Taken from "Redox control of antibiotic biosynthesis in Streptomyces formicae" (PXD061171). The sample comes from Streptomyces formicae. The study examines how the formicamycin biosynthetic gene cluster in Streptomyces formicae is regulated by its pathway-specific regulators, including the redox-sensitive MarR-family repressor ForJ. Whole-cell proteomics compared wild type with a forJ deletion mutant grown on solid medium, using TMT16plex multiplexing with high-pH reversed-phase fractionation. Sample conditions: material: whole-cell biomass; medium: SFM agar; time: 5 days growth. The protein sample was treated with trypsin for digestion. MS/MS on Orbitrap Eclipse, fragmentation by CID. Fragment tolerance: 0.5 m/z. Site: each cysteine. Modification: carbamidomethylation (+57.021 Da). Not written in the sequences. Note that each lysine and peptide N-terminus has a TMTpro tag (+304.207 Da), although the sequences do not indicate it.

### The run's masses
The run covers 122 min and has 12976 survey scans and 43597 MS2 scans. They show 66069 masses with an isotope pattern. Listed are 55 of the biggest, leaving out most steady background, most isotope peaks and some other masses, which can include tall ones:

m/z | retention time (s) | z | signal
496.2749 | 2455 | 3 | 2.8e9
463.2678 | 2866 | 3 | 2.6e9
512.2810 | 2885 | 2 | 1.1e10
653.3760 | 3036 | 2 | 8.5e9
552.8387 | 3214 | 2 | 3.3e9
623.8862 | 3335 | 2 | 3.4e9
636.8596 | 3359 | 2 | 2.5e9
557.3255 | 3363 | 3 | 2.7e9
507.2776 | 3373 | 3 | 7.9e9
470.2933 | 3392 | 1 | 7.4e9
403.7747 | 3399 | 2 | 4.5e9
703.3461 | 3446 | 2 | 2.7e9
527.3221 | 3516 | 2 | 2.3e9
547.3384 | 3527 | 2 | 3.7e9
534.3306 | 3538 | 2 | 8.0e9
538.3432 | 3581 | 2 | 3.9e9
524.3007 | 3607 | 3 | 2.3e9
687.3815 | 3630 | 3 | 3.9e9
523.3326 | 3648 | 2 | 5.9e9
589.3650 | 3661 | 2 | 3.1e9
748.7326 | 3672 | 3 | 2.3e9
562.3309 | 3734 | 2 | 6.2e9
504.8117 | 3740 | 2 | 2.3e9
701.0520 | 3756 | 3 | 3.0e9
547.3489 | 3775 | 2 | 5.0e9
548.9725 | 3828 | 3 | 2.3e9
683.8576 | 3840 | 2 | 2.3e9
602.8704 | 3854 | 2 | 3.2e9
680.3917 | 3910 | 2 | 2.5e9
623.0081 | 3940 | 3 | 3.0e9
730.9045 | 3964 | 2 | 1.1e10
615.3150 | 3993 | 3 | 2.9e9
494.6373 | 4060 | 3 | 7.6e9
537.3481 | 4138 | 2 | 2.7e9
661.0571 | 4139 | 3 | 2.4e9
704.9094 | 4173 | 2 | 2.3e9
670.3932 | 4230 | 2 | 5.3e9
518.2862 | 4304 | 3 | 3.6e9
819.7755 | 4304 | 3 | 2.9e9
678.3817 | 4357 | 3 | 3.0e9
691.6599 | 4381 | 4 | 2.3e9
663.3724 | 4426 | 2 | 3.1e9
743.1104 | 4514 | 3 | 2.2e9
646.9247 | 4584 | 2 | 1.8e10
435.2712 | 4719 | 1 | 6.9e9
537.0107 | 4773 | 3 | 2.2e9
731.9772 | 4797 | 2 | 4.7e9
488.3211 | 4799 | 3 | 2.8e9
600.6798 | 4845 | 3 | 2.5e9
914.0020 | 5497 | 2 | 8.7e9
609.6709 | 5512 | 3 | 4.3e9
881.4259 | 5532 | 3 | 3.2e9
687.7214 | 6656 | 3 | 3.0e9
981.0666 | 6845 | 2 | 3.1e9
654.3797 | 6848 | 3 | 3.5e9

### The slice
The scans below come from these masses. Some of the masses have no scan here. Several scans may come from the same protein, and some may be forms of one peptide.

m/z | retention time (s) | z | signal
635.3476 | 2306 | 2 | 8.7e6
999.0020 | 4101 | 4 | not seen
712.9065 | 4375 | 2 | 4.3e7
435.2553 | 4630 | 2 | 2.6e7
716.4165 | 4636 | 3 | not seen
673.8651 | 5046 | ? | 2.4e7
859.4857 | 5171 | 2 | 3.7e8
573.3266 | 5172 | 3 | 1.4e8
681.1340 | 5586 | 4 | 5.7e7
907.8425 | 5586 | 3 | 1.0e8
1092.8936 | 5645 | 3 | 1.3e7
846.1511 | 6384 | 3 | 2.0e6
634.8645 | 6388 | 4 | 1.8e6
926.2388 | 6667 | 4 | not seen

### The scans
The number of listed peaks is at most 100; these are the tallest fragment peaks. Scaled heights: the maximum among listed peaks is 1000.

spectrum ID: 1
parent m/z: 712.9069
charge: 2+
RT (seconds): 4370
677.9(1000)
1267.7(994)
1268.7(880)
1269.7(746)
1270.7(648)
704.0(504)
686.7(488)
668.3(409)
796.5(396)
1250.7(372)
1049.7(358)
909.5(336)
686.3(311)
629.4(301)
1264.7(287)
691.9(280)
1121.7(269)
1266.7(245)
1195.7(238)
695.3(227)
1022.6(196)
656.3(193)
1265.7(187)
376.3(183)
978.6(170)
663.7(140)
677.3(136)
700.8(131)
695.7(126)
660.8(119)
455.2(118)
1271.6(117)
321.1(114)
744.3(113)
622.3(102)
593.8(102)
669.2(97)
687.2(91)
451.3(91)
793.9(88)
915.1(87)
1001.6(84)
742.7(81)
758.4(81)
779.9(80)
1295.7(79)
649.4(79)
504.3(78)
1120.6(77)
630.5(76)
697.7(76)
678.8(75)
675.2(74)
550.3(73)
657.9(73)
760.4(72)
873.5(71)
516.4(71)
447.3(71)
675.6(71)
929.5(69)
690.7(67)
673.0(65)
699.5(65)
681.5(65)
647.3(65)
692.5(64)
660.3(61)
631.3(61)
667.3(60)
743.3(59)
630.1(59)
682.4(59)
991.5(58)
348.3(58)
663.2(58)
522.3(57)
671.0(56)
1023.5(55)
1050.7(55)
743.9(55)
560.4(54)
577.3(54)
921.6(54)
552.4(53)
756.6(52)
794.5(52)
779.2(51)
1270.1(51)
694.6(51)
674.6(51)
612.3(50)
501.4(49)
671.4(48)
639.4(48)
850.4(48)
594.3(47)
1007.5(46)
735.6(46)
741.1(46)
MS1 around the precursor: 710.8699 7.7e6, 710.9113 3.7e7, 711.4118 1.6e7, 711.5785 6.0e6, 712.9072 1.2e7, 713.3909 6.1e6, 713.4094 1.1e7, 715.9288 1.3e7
Proposed peptide: AAGYELLVER
Confidence: 99%
From: N-acetyltransferase domain-containing protein (KY5_8120c, A0A291QNG0)
Assigned peaks: 704.0: precursor-H2O++; 796.5: b_5+; 1250.7: b_9+; 1049.7: y_9+; 909.5: b_6+; 629.4: y_5+; 1121.7: b_8+; 1022.6: b_7+; 376.3: b_1+; 978.6: y_8+; 758.4: y_6+; 649.4: b_4-H2O+; 504.3: b_3+; 516.4: y_4+; 447.3: b_2+; 667.3: b_4+; 348.3: a_1+; 1023.5: b_7+ M+1; 1050.7: y_9+ M+1; 921.6: y_7+; 639.4: a_4+

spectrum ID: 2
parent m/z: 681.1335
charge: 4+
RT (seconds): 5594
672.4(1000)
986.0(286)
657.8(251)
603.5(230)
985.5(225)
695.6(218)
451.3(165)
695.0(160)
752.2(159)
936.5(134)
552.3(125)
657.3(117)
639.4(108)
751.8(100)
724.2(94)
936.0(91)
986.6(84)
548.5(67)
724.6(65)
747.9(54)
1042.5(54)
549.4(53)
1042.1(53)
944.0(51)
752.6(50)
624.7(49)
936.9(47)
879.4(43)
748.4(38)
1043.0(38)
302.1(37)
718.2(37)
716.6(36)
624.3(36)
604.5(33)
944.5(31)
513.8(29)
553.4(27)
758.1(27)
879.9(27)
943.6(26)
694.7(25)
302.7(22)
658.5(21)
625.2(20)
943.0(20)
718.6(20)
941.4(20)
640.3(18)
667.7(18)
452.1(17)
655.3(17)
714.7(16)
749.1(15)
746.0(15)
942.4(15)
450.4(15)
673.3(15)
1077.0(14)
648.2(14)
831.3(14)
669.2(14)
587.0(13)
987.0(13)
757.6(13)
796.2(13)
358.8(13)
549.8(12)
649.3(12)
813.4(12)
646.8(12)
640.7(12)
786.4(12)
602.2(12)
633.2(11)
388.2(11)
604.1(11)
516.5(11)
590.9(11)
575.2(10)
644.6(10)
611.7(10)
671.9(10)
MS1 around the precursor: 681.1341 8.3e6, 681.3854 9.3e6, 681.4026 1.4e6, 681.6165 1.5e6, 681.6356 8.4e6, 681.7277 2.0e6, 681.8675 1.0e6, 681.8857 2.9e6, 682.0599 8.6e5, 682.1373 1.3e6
Proposed peptide: IFAQDFAPYRDELVLSTK
Confidence: 99%
From: Putative ion channel subunit (KY5_5152c, A0A291QED4)
Assigned peaks: 986.0: b_14++; 451.3: y_1+; 936.5: b_13++; 552.3: y_2+; 639.4: y_3+; 1042.1: b_15++; 748.4: b_10-H2O++; 553.4: y_2+ M+1; 640.3: y_3+ M+1

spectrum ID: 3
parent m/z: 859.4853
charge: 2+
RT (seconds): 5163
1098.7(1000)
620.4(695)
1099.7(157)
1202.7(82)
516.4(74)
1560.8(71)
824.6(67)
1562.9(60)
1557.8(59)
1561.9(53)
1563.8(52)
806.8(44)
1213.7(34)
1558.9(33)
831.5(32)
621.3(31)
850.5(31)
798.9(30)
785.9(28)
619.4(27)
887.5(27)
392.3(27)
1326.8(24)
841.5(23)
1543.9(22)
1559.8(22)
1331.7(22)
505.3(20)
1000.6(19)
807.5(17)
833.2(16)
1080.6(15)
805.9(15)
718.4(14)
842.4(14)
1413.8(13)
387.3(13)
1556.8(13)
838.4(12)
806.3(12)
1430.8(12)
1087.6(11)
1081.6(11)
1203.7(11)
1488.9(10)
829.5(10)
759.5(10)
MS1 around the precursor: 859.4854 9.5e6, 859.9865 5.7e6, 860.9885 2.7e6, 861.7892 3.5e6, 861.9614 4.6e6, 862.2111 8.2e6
Proposed peptide: SLDPGLLSDEVLR
Confidence: 99%
From: Putative ion channel subunit (KY5_5152c, A0A291QED4)
Assigned peaks: 1098.7: y_10+; 620.4: b_3+; 1099.7: y_10+ M+1; 1202.7: b_9+; 516.4: y_4+; 1213.7: y_11+; 831.5: y_7+; 621.3: b_3+ M+1; 850.5: precursor-H2O++; 887.5: b_6+; 392.3: b_1+; 1326.8: y_12+; 1543.9: b_12+; 1331.7: b_10+; 505.3: b_2+; 1000.6: b_7+; 1080.6: y_10-H2O+; 387.3: y_3+; 1430.8: b_11+; 1087.6: b_8+; 1203.7: b_9+ M+1

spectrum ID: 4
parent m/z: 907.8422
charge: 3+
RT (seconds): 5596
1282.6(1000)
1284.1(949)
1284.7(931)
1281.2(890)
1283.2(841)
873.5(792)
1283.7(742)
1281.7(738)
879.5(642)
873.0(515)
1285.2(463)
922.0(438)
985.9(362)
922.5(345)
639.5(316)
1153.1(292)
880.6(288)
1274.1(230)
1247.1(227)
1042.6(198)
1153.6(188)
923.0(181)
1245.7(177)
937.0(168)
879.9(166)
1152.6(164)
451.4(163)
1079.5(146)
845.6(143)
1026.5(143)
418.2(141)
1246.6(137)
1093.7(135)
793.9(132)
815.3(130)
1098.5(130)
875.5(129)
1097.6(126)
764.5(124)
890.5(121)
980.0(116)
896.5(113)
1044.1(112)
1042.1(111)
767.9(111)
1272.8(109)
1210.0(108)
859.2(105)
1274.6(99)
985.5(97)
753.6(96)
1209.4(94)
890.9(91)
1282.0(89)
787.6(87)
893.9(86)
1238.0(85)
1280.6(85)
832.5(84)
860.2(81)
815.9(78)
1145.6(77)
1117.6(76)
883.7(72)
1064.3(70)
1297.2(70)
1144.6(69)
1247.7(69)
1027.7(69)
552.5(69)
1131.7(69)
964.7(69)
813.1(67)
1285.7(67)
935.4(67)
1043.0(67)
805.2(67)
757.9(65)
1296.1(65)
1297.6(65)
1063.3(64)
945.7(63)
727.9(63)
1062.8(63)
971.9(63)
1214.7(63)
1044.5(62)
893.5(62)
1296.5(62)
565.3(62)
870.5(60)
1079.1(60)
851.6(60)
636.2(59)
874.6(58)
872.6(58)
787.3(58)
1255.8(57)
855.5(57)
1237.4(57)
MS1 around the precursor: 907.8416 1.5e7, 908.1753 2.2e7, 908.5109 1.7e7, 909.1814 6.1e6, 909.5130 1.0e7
The same neutral mass as scan 2, in a different charge state and at about the same time. Recurring here: scan 2's b_14++, b_15++, y_1+, y_2+ and y_3+.
Proposed peptide: IFAQDFAPYRDELVLSTK
Confidence: 90%
From: Putative ion channel subunit (KY5_5152c, A0A291QED4)
Assigned peaks: 879.5: b_5+ or b_12++; 922.0: y_13++; 985.9: b_14++; 639.5: y_3+; 1152.6: y_17++; 451.4: y_1+; 1026.5: b_6+; 418.2: b_1+; 1093.7: y_7+; 815.3: b_11++; 1097.6: b_7+; 764.5: b_4+ or y_10++; 980.0: y_14++; 1044.1: y_15++; 1042.1: b_15++; 552.5: y_2+; 964.7: y_6+; 813.1: y_11++; 565.3: b_2+; 1079.1: y_16++

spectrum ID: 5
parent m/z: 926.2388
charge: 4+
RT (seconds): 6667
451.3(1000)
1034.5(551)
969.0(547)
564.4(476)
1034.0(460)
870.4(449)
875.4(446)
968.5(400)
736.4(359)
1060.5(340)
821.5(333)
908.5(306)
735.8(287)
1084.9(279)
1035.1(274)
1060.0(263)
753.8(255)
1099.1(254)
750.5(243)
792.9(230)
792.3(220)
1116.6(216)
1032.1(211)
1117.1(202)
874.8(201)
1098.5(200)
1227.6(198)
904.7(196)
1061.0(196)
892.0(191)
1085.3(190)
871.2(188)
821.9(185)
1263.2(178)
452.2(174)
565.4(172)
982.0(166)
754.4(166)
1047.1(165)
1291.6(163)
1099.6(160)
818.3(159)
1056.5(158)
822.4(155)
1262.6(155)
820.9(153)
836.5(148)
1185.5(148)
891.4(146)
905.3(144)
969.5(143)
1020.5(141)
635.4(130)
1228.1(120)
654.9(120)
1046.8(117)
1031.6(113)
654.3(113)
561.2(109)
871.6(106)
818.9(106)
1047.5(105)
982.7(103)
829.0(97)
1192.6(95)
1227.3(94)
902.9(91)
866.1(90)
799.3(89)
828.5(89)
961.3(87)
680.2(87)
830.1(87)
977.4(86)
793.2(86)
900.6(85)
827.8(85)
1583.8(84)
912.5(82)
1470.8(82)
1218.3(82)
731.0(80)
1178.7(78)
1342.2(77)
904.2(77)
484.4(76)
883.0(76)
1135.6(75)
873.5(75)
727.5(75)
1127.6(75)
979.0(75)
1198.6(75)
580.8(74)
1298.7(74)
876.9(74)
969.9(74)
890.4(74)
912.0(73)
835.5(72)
Proposed peptide: LM[Oxidation]DPATATGEYIGVTLIEGEAADELADALK
Confidence: 99%
From: Putative nucleotide sugar-1-phosphate transferase (KY5_7127, A0A291QL22)
Assigned peaks: 451.3: y_1+; 1034.5: b_17++; 564.4: y_2+; 870.4: b_14++; 875.4: y_14++; 968.5: b_16-H2O++; 1060.5: y_18++; 821.5: y_5+; 750.5: y_4+; 1116.6: y_19++; 452.2: y_1+ M+1; 982.0: y_16++; 1291.6: y_22++; 1262.6: y_21++ or b_22++; 1020.5: b_7+; 635.4: y_3+; 1031.6: y_17++; 1227.3: b_21++; 680.2: b_3+; 1583.8: b_12+; 1470.8: b_11+; 1218.3: b_21-H2O++; 1198.6: y_20++; 912.0: b_15-H2O++

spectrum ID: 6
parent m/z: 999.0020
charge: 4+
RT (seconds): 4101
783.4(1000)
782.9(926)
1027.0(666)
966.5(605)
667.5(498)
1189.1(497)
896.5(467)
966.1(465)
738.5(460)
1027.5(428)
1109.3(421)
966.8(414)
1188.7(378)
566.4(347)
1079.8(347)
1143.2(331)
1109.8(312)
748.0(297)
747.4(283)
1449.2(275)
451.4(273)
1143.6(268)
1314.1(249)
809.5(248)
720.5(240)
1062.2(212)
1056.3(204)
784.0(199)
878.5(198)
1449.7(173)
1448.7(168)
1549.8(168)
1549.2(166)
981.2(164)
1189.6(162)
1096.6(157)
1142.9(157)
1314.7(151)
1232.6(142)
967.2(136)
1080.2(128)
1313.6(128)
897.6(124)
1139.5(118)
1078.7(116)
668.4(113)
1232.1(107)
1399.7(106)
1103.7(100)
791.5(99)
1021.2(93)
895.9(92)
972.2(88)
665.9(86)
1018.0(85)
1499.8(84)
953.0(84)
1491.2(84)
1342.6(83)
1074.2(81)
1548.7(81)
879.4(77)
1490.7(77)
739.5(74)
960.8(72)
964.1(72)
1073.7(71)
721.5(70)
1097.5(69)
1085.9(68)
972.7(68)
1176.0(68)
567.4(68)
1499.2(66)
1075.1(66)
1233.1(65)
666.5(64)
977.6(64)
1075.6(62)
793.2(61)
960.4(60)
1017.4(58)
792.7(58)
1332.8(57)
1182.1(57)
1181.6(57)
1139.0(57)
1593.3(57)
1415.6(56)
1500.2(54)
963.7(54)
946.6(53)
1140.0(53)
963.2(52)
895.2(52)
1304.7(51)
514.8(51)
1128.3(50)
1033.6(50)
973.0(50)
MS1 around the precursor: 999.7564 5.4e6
Proposed peptide: RPVQGWSGGTYAPEN[Deamidated]EDQVSYGNVTVSAATDK
Confidence: 40%
Also possible: RPVQGWSGGTYAPENEDQ[Deamidated]VSYGNVTVSAATDK 30%; RPVQGWSGGTYAPENEDQVSYGNVTVSAATDK as its M+1 isotope 10%; RPVQGWSGGTYAPENEDQVSYGN[Deamidated]VTVSAATDK 5%
From: Multimodular transpeptidase-transglycosylase (KY5_3031, A0A291Q8L8)
Assigned peaks under the best match: 782.9: b_12++; 667.5: y_3+; 1189.1: b_19++; 896.5: y_6+; 738.5: y_4+; 566.4: y_2+; 747.4: b_11++; 1449.2: b_24++; 451.4: y_1+; 1314.1: b_21++; 809.5: y_5+; 720.5: y_4-H2O+; 878.5: y_6-H2O+; 1549.2: b_26++; 1096.6: y_8+; 1232.6: b_20++; 897.6: y_6+ M+1; 1139.5: b_18++; 1078.7: y_8-H2O+; 668.4: y_3+ M+1; 1399.7: b_23++; 791.5: y_5-H2O+; 895.9: b_14++; 665.9: b_10++; 1018.0: b_16++; 1499.8: b_25++; 1342.6: b_22++; 879.4: y_6-H2O+ M+1; 1490.7: b_25-H2O++; 739.5: y_4+ M+1; 1097.5: y_8+ M+1; 567.4: y_2+ M+1; 977.6: y_7-H2O+; 1075.6: b_17++; 792.7: y_5-H2O+ M+1; 514.8: b_6++

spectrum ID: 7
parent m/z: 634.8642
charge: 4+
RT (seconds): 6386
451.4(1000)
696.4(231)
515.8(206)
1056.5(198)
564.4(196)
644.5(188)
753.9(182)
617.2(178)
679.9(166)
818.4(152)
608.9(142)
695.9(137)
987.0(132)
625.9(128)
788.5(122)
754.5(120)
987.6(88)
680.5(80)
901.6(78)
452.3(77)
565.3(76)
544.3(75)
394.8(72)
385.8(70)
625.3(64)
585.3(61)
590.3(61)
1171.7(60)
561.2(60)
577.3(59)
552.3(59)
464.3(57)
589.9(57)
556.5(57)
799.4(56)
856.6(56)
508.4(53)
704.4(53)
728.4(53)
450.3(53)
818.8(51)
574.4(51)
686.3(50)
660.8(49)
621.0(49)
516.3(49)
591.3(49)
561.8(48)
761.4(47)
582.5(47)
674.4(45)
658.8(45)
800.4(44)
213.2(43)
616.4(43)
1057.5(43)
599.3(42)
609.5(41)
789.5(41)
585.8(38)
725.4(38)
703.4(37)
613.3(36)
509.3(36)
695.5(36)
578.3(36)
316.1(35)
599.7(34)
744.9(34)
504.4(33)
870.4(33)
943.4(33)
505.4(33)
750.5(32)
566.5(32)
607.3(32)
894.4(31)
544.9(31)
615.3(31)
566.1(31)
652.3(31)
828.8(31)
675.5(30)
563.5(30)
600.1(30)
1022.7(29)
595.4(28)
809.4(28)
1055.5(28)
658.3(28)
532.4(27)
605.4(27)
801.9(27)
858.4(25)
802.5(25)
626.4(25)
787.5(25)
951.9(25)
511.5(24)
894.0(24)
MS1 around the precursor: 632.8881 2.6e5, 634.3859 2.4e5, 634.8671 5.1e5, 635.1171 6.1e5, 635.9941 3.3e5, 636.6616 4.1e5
Relative to scan 5, this peptide measures about 1165.50 Da lighter. The peaks in common include scan 5's y_1+, y_2+ and y_4+. Moved by the same mass, divided by the ion's charge: that scan's b_21++ to 644.5 (b_10++ here).
Proposed peptide: IGVTLIEGEAADELADALK
Confidence: 99%
From: Putative nucleotide sugar-1-phosphate transferase (KY5_7127, A0A291QL22)
Assigned peaks: 451.4: y_1+; 515.8: b_7++; 564.4: y_2+; 644.5: b_10++; 753.9: y_12++; 679.9: b_11++; 818.4: y_13++; 608.9: b_9++; 987.0: b_17++; 788.5: b_5+; 901.6: b_6+; 452.3: y_1+ M+1; 565.3: y_2+ M+1; 574.4: b_3+; 789.5: b_5+ M+1; 750.5: y_4+

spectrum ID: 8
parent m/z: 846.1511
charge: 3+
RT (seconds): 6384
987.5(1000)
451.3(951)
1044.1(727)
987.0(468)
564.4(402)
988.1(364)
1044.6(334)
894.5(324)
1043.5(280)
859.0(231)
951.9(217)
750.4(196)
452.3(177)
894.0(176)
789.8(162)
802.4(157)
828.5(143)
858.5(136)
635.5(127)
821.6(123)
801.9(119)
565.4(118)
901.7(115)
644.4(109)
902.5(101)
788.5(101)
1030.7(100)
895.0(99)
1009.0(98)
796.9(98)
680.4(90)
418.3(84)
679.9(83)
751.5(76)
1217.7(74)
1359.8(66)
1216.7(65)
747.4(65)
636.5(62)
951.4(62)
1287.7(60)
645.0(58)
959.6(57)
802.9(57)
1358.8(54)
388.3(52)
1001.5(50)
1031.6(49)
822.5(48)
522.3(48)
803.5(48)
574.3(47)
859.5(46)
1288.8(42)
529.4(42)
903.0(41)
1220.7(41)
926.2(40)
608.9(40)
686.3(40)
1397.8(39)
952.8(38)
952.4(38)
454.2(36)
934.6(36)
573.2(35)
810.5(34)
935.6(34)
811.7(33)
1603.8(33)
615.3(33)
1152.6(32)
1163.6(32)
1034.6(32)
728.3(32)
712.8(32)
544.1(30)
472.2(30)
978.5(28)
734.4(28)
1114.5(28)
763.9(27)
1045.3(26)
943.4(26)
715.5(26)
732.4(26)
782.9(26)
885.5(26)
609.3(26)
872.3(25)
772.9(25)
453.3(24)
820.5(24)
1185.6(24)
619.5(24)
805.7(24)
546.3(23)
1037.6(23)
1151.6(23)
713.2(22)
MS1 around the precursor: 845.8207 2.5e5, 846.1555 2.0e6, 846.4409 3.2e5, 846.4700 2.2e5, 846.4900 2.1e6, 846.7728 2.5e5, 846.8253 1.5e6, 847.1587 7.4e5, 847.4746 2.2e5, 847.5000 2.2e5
The same neutral mass as scan 7, in a different charge state and at about the same time. Shared peaks include scan 7's b_6+, b_9++, b_10++, b_11++, b_17++, y_1+, y_2+ and y_4+.
Proposed peptide: IGVTLIEGEAADELADALK
Confidence: 99%
From: Putative nucleotide sugar-1-phosphate transferase (KY5_7127, A0A291QL22)
Assigned peaks: 987.5: b_17++; 451.3: y_1+; 1044.1: b_18++; 564.4: y_2+; 951.9: b_16++; 750.4: y_4+; 452.3: y_1+ M+1; 894.0: b_15++; 858.5: b_14++; 635.5: y_3+; 821.6: y_5+; 801.9: b_13++; 565.4: y_2+ M+1; 901.7: b_6+; 644.4: b_10++; 788.5: b_5+; 1030.7: b_7+; 418.3: b_1+; 679.9: b_11++; 751.5: y_4+ M+1; 1216.7: b_9+; 636.5: y_3+ M+1; 1287.7: b_10+; 1358.8: b_11+; 822.5: y_5+ M+1; 574.3: b_3+; 1288.8: b_10+ M+1; 608.9: b_9++; 934.6: y_6+

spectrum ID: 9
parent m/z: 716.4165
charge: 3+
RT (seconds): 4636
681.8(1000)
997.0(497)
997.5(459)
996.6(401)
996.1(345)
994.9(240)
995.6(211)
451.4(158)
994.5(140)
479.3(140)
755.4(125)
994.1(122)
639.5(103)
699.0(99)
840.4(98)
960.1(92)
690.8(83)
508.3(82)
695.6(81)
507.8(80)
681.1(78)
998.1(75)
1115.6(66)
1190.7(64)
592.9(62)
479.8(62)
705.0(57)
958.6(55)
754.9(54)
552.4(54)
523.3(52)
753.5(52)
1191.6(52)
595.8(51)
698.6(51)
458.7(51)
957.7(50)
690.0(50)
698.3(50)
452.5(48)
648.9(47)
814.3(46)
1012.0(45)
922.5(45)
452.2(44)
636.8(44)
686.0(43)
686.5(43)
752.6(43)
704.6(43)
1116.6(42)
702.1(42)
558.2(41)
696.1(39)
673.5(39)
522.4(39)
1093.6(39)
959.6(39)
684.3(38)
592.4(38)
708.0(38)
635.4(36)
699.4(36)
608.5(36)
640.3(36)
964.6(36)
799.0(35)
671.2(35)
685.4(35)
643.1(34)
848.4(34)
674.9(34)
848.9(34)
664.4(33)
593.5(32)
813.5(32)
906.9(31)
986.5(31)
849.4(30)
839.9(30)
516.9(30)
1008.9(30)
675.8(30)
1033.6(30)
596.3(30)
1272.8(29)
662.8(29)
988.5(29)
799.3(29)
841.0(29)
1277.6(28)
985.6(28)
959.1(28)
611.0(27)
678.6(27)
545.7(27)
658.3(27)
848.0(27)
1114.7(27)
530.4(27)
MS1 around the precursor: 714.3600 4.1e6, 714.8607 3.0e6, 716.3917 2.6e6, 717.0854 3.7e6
Relative to scan 4, this peptide measures about 574.28 Da lighter. Recurring here: scan 4's y_1+, y_2+, y_3+, y_6+ and y_7+. Moved by the same mass: that scan's b_7+ to 523.3 (b_2+ here).
Proposed peptide: FAPYRDELVLSTK
Confidence: 85%
From: Putative ion channel subunit (KY5_5152c, A0A291QED4)
Assigned peaks: 451.4: y_1+; 639.5: y_3+; 552.4: y_2+; 523.3: b_2+; 752.6: y_4+; 1093.6: y_7+; 640.3: y_3+ M+1; 964.6: y_6+

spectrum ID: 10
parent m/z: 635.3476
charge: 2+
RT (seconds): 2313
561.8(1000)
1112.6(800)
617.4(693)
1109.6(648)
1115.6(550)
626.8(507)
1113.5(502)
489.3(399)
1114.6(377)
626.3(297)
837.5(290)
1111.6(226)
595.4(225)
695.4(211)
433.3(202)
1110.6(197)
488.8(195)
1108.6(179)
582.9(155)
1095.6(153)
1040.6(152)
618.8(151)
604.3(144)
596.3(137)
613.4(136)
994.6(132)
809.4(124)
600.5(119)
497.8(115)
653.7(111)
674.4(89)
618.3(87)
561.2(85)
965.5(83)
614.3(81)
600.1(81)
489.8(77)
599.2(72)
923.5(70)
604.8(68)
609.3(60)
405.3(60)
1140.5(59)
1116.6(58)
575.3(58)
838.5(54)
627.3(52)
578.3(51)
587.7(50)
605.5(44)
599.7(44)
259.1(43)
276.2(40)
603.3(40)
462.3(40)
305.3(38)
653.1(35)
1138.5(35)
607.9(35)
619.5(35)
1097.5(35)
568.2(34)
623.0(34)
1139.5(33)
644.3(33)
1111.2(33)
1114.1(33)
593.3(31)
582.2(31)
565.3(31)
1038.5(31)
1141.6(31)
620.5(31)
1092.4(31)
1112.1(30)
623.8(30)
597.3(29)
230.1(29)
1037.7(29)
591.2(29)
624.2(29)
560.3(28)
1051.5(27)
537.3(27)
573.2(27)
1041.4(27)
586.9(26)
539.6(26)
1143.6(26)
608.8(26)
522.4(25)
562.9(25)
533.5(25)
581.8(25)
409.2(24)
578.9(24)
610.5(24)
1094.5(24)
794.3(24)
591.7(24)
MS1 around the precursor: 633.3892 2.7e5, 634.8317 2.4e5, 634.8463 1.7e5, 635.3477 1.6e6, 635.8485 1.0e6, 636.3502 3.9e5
Proposed peptide: QYVNNATR
Confidence: 99%
From: Multimodular transpeptidase-transglycosylase (KY5_3031, A0A291Q8L8)
Assigned peaks: 626.8: precursor-H2O++; 837.5: y_7+; 695.4: b_3+; 433.3: b_1+; 1095.6: b_7+; 596.3: b_2+; 994.6: b_6+; 809.4: b_4+; 674.4: y_6+; 923.5: b_5+; 405.3: a_1+; 575.3: y_5+; 838.5: y_7+ M+1; 578.3: b_2-H2O+; 276.2: y_2+; 597.3: b_2+ M+1

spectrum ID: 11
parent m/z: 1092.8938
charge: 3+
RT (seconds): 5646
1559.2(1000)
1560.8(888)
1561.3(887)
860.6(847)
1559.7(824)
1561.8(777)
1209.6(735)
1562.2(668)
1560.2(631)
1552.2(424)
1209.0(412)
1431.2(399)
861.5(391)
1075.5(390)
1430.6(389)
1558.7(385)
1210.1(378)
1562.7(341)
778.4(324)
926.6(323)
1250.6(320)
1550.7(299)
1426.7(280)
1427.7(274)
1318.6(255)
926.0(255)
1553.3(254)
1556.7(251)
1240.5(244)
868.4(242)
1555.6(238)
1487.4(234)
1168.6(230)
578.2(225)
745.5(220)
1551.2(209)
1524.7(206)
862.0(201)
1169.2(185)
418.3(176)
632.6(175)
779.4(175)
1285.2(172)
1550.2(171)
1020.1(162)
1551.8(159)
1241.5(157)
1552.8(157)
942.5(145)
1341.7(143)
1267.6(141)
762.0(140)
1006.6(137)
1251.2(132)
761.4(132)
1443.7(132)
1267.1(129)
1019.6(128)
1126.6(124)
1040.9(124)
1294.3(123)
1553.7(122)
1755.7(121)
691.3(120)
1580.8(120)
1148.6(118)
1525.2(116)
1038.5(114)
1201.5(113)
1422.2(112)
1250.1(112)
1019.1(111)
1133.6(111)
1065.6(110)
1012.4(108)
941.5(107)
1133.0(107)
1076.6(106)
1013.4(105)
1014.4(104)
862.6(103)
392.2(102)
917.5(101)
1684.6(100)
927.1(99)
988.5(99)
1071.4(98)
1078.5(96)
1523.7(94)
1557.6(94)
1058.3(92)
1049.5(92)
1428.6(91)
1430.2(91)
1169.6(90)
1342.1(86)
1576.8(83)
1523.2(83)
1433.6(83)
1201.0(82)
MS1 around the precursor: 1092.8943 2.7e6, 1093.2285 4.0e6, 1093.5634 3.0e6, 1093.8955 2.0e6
Proposed peptide: LTLIDNDKAEEWNNAYSLWCGR
Confidence: 99%
From: Putative nucleotide sugar-1-phosphate transferase (KY5_7127, A0A291QL22)
Assigned peaks: 860.6: b_5+; 1552.2: b_21++; 1209.0: y_17++; 861.5: b_5+ M+1; 1430.6: y_21++; 778.4: y_6+; 1250.6: b_16++; 1426.7: y_11+; 1427.7: y_11+ M+1; 926.0: b_11++; 1556.7: y_12+ M+1; 1240.5: y_10+; 1555.6: y_12+; 1168.6: b_15++; 578.2: y_4+; 745.5: b_4+; 418.3: b_1+; 632.6: b_3+; 779.4: y_6+ M+1; 1241.5: y_10+ M+1; 761.4: y_6-NH3+ or b_8++; 1443.7: b_19++; 1126.6: y_9+; 1755.7: y_14+; 691.3: y_5+; 1019.1: b_12++; 1012.4: y_8+; 941.5: y_7+; 1133.0: b_14++; 392.2: y_3+; 1684.6: y_13+; 1523.2: b_20++

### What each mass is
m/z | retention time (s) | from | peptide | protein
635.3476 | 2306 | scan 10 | QYVNNATR | Multimodular transpeptidase-transglycosylase (A0A291Q8L8)
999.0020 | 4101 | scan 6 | RPVQGWSGGTYAPEN[Deamidated]EDQVSYGNVTVSAATDK (modification uncertain) | Multimodular transpeptidase-transglycosylase (A0A291Q8L8)
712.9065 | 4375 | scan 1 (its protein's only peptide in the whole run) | AAGYELLVER | N-acetyltransferase domain-containing protein (A0A291QNG0) (rests on one peptide)
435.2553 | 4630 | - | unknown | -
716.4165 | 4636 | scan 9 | FAPYRDELVLSTK | Putative ion channel subunit (A0A291QED4)
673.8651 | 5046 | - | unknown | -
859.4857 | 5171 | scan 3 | SLDPGLLSDEVLR | Putative ion channel subunit (A0A291QED4)
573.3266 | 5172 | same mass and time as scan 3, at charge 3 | SLDPGLLSDEVLR | Putative ion channel subunit (A0A291QED4)
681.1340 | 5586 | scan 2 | IFAQDFAPYRDELVLSTK | Putative ion channel subunit (A0A291QED4)
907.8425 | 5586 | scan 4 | IFAQDFAPYRDELVLSTK | Putative ion channel subunit (A0A291QED4)
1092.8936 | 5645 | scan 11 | LTLIDNDKAEEWNNAYSLWCGR | Putative nucleotide sugar-1-phosphate transferase (A0A291QL22)
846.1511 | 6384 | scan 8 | IGVTLIEGEAADELADALK | Putative nucleotide sugar-1-phosphate transferase (A0A291QL22)
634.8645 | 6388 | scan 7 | IGVTLIEGEAADELADALK | Putative nucleotide sugar-1-phosphate transferase (A0A291QL22)
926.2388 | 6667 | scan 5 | LM[Oxidation]DPATATGEYIGVTLIEGEAADELADALK | Putative nucleotide sugar-1-phosphate transferase (A0A291QL22)

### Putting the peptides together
- Scans 2, 3, 4 and 9: 3 peptides of Putative ion channel subunit (KY5_5152c, A0A291QED4). These scans cover residues 94-111 and 263-275 of its 355 residues.
- Scans 5, 7, 8 and 11: 3 peptides of Putative nucleotide sugar-1-phosphate transferase (KY5_7127, A0A291QL22). These scans cover residues 81-102 and 167-196 of its 250 residues.
- Scans 6 and 10: 2 peptides of Multimodular transpeptidase-transglycosylase (KY5_3031, A0A291Q8L8). These scans cover residues 412-419 and 461-492 of its 824 residues.